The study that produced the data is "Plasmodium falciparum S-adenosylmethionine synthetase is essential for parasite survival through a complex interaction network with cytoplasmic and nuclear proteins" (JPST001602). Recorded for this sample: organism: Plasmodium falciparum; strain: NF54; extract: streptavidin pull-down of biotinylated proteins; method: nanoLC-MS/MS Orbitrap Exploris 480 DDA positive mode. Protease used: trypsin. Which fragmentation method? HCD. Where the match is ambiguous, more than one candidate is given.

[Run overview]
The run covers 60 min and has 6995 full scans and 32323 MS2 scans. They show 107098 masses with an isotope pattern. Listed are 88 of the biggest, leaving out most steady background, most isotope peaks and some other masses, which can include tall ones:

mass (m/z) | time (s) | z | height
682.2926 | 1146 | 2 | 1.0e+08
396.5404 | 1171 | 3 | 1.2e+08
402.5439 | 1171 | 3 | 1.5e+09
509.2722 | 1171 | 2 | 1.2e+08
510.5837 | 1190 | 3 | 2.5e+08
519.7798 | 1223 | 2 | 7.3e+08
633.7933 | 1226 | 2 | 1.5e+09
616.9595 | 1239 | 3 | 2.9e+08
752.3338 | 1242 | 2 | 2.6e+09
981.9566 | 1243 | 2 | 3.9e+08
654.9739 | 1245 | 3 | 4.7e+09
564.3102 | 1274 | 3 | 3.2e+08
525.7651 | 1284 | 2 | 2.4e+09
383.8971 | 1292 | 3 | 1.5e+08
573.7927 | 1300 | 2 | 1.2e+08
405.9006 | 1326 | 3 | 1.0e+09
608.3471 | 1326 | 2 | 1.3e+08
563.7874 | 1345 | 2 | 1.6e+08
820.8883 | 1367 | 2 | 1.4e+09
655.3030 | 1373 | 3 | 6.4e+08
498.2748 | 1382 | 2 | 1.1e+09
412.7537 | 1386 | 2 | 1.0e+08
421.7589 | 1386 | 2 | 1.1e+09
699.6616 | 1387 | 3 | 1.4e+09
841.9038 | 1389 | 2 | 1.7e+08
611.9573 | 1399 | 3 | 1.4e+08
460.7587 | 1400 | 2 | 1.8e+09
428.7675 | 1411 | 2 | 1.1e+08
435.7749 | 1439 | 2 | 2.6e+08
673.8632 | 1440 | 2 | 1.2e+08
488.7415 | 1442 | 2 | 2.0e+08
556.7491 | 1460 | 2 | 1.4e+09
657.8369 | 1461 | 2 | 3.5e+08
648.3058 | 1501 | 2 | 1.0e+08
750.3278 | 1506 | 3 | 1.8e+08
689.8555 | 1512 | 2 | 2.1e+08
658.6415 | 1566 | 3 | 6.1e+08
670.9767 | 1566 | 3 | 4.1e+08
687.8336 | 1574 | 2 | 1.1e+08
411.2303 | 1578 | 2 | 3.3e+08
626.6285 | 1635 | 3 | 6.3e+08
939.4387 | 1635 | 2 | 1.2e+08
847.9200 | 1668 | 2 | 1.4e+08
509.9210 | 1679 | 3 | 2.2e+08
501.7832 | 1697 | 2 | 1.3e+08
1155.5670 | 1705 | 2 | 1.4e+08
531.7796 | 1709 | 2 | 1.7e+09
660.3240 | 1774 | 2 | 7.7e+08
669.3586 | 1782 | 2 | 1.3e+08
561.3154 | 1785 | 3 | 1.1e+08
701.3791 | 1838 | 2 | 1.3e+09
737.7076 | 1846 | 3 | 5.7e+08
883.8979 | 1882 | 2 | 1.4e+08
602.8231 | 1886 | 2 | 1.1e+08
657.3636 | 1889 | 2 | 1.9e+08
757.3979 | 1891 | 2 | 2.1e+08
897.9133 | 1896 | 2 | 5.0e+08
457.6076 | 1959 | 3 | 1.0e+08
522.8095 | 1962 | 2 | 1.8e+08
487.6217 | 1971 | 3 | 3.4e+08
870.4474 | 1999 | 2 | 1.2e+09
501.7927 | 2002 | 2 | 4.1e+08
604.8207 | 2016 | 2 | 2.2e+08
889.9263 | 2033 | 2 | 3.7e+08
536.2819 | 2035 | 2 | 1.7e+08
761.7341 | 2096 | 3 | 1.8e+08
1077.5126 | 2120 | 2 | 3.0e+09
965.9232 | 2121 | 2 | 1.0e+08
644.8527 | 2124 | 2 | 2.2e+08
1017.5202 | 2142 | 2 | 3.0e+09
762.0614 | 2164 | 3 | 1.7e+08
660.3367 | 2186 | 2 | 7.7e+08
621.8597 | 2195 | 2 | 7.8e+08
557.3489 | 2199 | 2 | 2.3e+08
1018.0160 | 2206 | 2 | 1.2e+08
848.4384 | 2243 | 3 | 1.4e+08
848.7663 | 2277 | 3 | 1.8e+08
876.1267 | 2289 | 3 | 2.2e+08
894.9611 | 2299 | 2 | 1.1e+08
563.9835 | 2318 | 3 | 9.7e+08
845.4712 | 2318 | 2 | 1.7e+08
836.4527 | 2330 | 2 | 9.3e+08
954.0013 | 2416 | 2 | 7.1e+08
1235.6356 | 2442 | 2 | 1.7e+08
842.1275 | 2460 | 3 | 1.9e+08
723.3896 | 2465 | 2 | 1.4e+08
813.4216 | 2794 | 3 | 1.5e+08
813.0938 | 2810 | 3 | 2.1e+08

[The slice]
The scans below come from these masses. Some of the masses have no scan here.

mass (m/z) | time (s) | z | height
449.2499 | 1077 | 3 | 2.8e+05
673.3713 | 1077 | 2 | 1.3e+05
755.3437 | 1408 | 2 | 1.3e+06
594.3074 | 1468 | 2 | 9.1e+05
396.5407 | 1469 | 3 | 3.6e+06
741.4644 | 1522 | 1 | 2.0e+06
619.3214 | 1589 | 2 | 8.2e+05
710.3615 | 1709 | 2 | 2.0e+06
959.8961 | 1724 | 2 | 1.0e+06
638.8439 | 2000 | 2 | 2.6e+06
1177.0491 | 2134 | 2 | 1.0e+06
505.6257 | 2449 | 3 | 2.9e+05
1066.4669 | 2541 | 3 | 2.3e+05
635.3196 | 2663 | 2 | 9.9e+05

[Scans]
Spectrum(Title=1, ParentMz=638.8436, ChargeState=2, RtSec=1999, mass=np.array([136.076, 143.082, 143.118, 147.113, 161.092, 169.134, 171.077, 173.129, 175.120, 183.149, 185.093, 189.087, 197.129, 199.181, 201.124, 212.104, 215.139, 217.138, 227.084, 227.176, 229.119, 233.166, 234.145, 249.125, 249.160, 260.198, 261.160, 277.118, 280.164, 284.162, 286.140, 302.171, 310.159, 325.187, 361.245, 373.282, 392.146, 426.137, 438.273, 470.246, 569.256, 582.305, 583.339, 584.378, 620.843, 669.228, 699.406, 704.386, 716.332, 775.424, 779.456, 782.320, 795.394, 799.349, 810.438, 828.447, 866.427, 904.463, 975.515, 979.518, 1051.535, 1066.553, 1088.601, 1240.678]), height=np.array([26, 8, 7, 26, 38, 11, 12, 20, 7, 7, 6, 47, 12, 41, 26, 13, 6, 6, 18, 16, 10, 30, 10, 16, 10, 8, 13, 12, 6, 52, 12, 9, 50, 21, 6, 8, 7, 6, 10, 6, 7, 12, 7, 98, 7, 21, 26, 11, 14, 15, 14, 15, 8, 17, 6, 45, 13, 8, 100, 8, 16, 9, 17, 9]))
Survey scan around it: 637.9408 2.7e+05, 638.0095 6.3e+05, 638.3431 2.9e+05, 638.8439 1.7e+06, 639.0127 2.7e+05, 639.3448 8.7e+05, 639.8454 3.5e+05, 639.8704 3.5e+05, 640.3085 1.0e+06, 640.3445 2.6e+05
Peak assignments:
* 147.113 = y1+ +K
* 260.198 = y2+ +L
* 373.282 = y3+ +L
* 584.378 = y5+ +PN
* 699.406 = y6+ +D
* 828.447 = y7+ +E
* 975.515 = y8+ +F
* 1088.601 = y9+ +I
* 189.087 = b2+ +TS
* 302.171 = b3+ +I
* 810.438 = y7-H2O+
* 171.077 = b2-H2O+
* 284.162 = b3-H2O+
* 161.092 = a2+
* 173.129 = internal SI-CO
* 199.181 = internal LL-CO
* 201.124 = internal SI
* 212.104 = internal PN
* 227.176 = internal LL
* 233.166 = internal IF-CO
* 249.125 = internal FE-CO
* 261.160 = internal IF
* 277.118 = internal FE
* 325.187 = internal PNL
* 392.146 = internal FED
* 438.273 = internal PNLL
Best hit: TSIFEDPNLLK
Match probability: 99%
Close rivals: nothing close

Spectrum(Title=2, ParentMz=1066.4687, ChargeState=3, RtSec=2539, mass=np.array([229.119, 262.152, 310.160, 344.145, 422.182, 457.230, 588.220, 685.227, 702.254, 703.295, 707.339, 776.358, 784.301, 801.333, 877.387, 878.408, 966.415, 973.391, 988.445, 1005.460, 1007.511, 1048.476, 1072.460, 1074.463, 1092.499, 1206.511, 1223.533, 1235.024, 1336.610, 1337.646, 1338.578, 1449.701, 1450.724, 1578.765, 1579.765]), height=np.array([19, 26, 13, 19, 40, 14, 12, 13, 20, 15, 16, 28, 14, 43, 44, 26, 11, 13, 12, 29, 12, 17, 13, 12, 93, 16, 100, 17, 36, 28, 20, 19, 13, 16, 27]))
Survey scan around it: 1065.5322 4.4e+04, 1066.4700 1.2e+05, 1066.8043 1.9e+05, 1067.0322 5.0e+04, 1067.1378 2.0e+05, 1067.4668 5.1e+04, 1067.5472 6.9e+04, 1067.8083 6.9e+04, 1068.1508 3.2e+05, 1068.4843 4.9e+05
Peak assignments:
* 262.152 = y2+ +SR
* 422.182 = y3+ +C(cam)
* 776.358 = y4+ +K(bio)
* 877.387 = y5+ +T
* 1005.460 = y6+ +Q
* 1092.499 = y7+ +S
* 1223.533 = y8+ +M
* 1336.610 = y9+ +I
* 1449.701 = y10+ +L
* 1578.765 = y11+ +E
* 229.119 = b2+ +DL
* 344.145 = b3+ +D
* 588.220 = b5+ +DE
* 702.254 = b6+ +N
* 801.333 = b7+ +V
* 973.391 = b9+ +GD
* 1072.460 = b10+ +V
* 988.445 = y6-NH3+
* 1074.463 = y7-H2O+
* 1206.511 = y8-NH3+
* 685.227 = b6-NH3+
* 784.301 = b7-NH3+
* 457.230 = internal DVEL
* 703.295 = internal TK(bio)C(cam)S
* 1579.765 = y11+ iso1
Best hit: DLDDENVGDVSMDDVELIMSQTK(bio)C(cam)SR
Match probability: 90%
Close rivals: nothing close

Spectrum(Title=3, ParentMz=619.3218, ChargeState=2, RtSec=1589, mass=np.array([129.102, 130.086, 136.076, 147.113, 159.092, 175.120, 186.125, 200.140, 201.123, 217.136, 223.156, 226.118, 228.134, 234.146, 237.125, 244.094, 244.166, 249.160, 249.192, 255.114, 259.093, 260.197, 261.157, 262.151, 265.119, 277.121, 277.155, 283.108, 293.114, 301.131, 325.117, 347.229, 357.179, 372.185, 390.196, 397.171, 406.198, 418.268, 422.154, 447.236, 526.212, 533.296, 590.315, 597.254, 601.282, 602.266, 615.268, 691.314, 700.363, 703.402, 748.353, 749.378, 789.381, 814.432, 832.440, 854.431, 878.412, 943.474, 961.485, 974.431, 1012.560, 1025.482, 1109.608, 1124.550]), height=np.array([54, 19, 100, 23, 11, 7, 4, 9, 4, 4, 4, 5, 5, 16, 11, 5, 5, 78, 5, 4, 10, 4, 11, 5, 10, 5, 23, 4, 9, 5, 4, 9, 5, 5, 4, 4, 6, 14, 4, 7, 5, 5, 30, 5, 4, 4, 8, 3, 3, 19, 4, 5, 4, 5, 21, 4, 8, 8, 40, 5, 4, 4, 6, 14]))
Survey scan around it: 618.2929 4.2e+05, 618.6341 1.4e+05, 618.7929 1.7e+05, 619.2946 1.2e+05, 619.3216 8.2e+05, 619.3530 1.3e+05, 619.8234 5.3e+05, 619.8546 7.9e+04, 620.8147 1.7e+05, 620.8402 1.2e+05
Peak assignments:
* 147.113 = y1+ +K
* 234.146 = y2+ +S
* 347.229 = y3+ +I
* 418.268 = y4+ +A
* 533.296 = y5+ +D
* 590.315 = y6+ +G
* 703.402 = y7+ +L
* 832.440 = y8+ +E
* 961.485 = y9+ +E
* 1124.550 = y10+ +Y
* 277.155 = b2+ +LY
* 406.198 = b3+ +E
* 129.102 = y1-H2O+
* 130.086 = y1-NH3+
* 814.432 = y8-H2O+
* 943.474 = y9-H2O+
* 249.160 = a2+
* 201.123 = internal IS
* 244.094 = internal GDA
* 259.093 = internal EE
* 265.119 = internal YE-CO
* 293.114 = internal YE
* 357.179 = internal LGDA
* 422.154 = internal YEE
* 136.076 = imm. Y
Best hit: LYEELGDAISK
Match probability: 99%
Close rivals: nothing close

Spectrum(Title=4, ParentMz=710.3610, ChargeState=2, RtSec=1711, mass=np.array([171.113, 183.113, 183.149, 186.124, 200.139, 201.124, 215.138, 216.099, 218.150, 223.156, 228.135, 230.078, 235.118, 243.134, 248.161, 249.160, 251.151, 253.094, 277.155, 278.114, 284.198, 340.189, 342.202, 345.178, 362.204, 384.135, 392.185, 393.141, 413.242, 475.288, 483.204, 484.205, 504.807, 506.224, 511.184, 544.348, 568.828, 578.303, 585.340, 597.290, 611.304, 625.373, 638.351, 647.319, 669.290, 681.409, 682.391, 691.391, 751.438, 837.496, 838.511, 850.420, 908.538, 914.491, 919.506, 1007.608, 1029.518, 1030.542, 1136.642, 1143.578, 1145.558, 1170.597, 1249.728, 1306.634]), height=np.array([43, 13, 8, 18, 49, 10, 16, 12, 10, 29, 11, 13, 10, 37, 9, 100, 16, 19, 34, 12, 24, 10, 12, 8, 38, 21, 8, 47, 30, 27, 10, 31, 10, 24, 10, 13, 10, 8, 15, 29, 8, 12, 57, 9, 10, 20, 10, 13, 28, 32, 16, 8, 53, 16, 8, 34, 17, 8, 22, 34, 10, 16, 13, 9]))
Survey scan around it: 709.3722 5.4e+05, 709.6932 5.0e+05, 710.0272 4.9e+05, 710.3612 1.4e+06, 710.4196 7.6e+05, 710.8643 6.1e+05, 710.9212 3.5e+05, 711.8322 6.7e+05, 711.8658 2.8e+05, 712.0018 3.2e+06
Peak assignments:
* 248.161 = y2+ +TK
* 362.204 = y3+ +N
* 475.288 = y4+ +I
* 638.351 = y5+ +Y
* 751.438 = y6+ +I
* 914.491 = y7+ +Y
* 1029.518 = y8+ +D
* 1143.578 = y9+ +N
* 1306.634 = y10+ +Y
* 277.155 = b2+ +IY
* 506.224 = b4+ +ND
* 669.290 = b5+ +Y
* 345.178 = y3-NH3+
* 249.160 = a2+
* 392.185 = internal DYI
* 393.141 = internal YND
Best hit: IYNDYIYINTK
Match probability: 99%
Close rivals: nothing close

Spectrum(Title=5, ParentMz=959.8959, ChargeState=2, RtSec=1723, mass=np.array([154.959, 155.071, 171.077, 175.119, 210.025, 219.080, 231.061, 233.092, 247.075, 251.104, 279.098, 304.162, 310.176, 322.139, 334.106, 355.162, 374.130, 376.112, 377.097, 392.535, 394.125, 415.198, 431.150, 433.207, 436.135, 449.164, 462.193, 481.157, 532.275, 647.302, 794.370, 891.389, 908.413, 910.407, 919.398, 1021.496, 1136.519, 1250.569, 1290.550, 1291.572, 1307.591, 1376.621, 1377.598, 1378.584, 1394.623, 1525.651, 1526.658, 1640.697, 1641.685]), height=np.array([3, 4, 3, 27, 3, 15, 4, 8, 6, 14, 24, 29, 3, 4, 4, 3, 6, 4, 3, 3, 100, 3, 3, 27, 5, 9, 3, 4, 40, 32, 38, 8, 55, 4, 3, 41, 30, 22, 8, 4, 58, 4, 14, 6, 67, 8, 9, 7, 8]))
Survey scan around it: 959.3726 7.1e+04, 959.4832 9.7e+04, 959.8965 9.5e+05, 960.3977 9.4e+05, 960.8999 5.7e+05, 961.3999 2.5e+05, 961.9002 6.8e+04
Peak assignments:
* 175.119 = y1+ +R
* 304.162 = y2+ +E
* 433.207 = y3+ +E
* 532.275 = y4+ +V
* 647.302 = y5+ +D
* 794.370 = y6+ +F
* 908.413 = y7+ +N
* 1021.496 = y8+ +L
* 1136.519 = y9+ +D
* 1250.569 = y10+ +N
* 1307.591 = y11+ +G
* 1394.623 = y12+ +S
* 1525.651 = y13+ +M
* 1640.697 = y14+ +D
* 279.098 = b2+ +YD
* 394.125 = b3+ +D
* 415.198 = y3-H2O+
* 891.389 = y7-NH3+
* 1376.621 = y12-H2O+
* 1377.598 = y12-NH3+
* 376.112 = b3-H2O+
* 251.104 = a2+
* 219.080 = internal MS
* 231.061 = internal DD
* 247.075 = internal DM
* 334.106 = internal DMS
* 374.130 = internal SGND
* 1526.658 = y13+ iso1
Best hit: YDDMSGNDLNFDVEER
Match probability: 99%
Close rivals: nothing close

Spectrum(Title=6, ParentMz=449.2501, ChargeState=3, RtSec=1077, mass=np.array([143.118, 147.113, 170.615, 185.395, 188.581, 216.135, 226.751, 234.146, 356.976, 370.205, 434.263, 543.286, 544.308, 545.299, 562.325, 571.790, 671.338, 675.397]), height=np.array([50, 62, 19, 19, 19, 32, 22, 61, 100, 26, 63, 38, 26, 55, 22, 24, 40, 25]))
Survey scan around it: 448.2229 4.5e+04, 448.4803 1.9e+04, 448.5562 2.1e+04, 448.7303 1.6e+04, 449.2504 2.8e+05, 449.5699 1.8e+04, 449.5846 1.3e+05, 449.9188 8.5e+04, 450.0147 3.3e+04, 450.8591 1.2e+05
Peak assignments:
* 147.113 = y1+ +K
* 234.146 = y2+ +S
* 434.263 = y4+ +TV
* 562.325 = y5+ +Q
* 675.397 = y6+ +L
* 543.286 = b5+
* 671.338 = b6+ +Q
* 216.135 = y2-H2O+
* 544.308 = y5-H2O+
* 545.299 = y5-NH3+
* 143.118 = a2+
Best hit: GLKDEQLQTVSK
Match probability: 99%
Close rivals: nothing close

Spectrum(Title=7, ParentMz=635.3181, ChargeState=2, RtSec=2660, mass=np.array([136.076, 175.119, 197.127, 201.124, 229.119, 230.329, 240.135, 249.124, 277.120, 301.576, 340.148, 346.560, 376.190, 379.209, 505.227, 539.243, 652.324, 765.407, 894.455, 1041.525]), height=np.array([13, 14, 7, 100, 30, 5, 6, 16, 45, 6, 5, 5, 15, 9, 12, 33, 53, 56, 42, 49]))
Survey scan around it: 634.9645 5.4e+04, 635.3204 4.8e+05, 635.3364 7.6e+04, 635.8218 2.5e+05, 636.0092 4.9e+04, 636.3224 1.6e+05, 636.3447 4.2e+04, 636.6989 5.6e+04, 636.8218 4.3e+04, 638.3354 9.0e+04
Peak assignments:
* 175.119 = y1+ +R
* 379.209 = y3+ +GF
* 539.243 = y4+ +C(cam)
* 652.324 = y5+ +I
* 765.407 = y6+ +I
* 894.455 = y7+ +E
* 1041.525 = y8+ +F
* 229.119 = b2+ +DI
* 376.190 = b3+ +F
* 505.227 = b4+ +E
* 201.124 = a2+
* 249.124 = internal FE-CO
* 277.120 = internal FE
Best hit: DIFEIIC(cam)GFR
Match probability: 99%
Close rivals: nothing close

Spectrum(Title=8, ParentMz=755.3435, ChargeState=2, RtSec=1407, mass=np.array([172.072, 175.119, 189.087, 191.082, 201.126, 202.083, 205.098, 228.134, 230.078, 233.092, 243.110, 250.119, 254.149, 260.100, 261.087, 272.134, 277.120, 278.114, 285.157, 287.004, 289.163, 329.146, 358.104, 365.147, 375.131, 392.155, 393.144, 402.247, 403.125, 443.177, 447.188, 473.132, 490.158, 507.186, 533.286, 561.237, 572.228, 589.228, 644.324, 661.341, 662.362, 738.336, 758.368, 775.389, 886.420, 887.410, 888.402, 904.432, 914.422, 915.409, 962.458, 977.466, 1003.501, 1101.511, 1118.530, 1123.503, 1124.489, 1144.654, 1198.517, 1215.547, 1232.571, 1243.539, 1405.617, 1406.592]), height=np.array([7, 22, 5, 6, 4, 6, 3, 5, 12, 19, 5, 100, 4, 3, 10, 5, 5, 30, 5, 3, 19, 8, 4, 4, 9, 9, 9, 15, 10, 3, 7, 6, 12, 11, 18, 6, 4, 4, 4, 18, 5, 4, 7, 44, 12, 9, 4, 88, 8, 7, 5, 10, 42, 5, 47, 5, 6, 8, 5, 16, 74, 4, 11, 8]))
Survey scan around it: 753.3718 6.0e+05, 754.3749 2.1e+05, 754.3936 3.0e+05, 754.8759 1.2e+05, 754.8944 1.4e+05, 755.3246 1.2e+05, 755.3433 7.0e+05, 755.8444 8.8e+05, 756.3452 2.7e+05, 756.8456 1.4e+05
Peak assignments:
* 175.119 = y1+ +R
* 289.163 = y2+ +N
* 402.247 = y3+ +L
* 533.286 = y4+ +M
* 661.341 = y5+ +Q
* 775.389 = y6+ +N
* 904.432 = y7+ +E
* 1003.501 = y8+ +V
* 1118.530 = y9+ +D
* 1232.571 = y10+ +N
* 278.114 = b2+ +NY
* 392.155 = b3+ +N
* 507.186 = b4+ +D
* 272.134 = y2-NH3+
* 644.324 = y5-NH3+
* 758.368 = y6-NH3+
* 886.420 = y7-H2O+
* 887.410 = y7-NH3+
* 1101.511 = y9-NH3+
* 1215.547 = y10-NH3+
* 260.100 = b2-H2O+
* 261.087 = b2-NH3+
* 375.131 = b3-NH3+
* 490.158 = b4-NH3+
* 589.228 = b5-NH3+
* 250.119 = a2+
* 202.083 = internal ND-CO
* 228.134 = internal LN
* 230.078 = internal ND
* 243.110 = internal NQ
* 329.146 = internal NDV
* 393.144 = internal YND
Best hit: NYNDVENQMLNR
Match probability: 99%
Close rivals: nothing close

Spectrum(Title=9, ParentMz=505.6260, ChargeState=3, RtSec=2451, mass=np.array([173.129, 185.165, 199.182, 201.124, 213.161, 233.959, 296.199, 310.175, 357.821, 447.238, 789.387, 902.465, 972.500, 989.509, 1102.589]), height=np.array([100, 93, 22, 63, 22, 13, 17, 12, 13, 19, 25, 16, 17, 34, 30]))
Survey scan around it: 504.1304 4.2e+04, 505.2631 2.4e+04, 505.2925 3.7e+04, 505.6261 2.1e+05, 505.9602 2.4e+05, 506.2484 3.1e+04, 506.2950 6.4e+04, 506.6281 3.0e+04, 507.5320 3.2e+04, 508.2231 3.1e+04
Peak assignments:
* 310.175 = y2+ +YK
* 447.238 = y3+ +H
* 789.387 = y6+ +LND
* 902.465 = y7+ +L
* 989.509 = y8+ +S
* 1102.589 = y9+ +L
* 213.161 = b2+ +VI
* 185.165 = a2+
* 173.129 = internal IS-CO
* 201.124 = internal IS
Best hit: VISILSLLNDHYK
Match probability: 99%
Close rivals: nothing close

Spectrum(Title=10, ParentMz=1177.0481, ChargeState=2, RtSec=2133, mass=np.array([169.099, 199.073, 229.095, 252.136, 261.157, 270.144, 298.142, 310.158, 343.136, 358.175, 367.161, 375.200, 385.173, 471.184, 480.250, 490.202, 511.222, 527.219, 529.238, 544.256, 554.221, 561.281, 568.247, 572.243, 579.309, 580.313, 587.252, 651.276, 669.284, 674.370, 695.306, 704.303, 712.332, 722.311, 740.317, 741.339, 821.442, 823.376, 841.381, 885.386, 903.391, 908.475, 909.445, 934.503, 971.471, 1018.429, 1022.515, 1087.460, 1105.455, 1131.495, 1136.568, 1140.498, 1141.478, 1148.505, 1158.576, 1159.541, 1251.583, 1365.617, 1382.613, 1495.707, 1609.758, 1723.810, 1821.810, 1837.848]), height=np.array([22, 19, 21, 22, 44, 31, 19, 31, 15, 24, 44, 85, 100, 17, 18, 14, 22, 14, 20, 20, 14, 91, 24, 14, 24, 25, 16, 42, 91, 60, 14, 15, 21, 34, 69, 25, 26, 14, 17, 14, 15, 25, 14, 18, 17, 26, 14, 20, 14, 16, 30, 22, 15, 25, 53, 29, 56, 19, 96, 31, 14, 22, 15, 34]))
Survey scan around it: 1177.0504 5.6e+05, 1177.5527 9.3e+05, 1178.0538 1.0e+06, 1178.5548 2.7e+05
Peak assignments:
* 261.157 = y2+ +NK
* 375.200 = y3+ +N
* 561.281 = y4+ +W
* 674.370 = y5+ +L
* 821.442 = y6+ +F
* 908.475 = y7+ +S
* 1022.515 = y8+ +N
* 1136.568 = y9+ +N
* 1251.583 = y10+ +D
* 1382.613 = y11+ +M
* 1495.707 = y12+ +I
* 1609.758 = y13+ +N
* 1723.810 = y14+ +N
* 1837.848 = y15+ +N
* 971.471 = b9+
* 358.175 = y3-NH3+
* 544.256 = y4-NH3+
* 1365.617 = y11-NH3+
* 199.073 = b2-H2O+
* 298.142 = b3-H2O+
* 385.173 = b4-H2O+
* 841.381 = b8-NH3+
* 229.095 = internal NN
Best hit: ESVSLNNNIMDNNSFLWNNK
Match probability: 99%
Close rivals: nothing close

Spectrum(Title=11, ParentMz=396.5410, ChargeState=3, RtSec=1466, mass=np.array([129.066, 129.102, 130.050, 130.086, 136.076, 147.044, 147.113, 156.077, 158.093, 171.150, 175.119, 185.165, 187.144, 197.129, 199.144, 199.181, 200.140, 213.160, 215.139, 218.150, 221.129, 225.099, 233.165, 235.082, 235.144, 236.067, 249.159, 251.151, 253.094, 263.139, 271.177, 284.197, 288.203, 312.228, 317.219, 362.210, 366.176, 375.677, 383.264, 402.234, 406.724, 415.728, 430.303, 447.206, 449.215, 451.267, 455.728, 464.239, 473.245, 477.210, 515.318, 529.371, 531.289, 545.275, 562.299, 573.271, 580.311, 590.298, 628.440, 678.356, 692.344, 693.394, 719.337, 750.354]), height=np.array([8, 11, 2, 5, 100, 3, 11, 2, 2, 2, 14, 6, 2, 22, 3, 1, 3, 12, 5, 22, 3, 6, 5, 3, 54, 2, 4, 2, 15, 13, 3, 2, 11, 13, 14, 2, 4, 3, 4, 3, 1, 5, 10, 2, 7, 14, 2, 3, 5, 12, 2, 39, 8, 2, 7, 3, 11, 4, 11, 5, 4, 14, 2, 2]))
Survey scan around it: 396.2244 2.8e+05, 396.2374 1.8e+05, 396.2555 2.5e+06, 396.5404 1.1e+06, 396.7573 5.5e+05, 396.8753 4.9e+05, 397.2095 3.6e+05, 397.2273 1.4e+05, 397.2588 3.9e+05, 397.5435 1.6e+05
Peak assignments:
* 175.119 = y1+ +R
* 288.203 = y2+ +L
* 451.267 = y3+ +Y
* 580.311 = y4+ +E
* 693.394 = y5+ +L
* 415.728 = y6++ +H
* 473.245 = y7++ +D
* 158.093 = y1-NH3+
* 271.177 = y2-NH3+
* 562.299 = y4-H2O+
* 406.724 = y6-H2O++
* 464.239 = y7-H2O++
* 477.210 = b4-H2O+
* 590.298 = b5-H2O+
* 719.337 = b6-H2O+
* 215.139 = a2+
* 366.176 = internal IDH
* 136.076 = imm. Y
Best hit: EIDHLEYLR
Match probability: 99%
Close rivals: nothing close
Probably mixed in: YVVLVAK [z=2] - y1+ 147.113, y2+ 218.150, b2+ 263.139, y3+ 317.219, b3+ 362.210, y4+ 430.303, y5+ 529.371, y6+ 628.440

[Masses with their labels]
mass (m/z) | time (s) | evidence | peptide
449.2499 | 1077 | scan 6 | GLKDEQLQTVSK
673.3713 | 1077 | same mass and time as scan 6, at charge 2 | GLKDEQLQTVSK
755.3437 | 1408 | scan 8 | NYNDVENQMLNR
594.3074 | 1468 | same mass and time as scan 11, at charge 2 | EIDHLEYLR
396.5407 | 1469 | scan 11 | EIDHLEYLR
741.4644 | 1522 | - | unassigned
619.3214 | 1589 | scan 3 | LYEELGDAISK
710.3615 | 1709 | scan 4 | IYNDYIYINTK
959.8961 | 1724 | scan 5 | YDDMSGNDLNFDVEER
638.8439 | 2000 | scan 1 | TSIFEDPNLLK
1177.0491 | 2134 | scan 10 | ESVSLNNNIMDNNSFLWNNK
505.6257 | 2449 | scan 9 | VISILSLLNDHYK
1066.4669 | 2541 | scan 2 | DLDDENVGDVSMDDVELIMSQTK(bio)C(cam)SR
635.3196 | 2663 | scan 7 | DIFEIIC(cam)GFR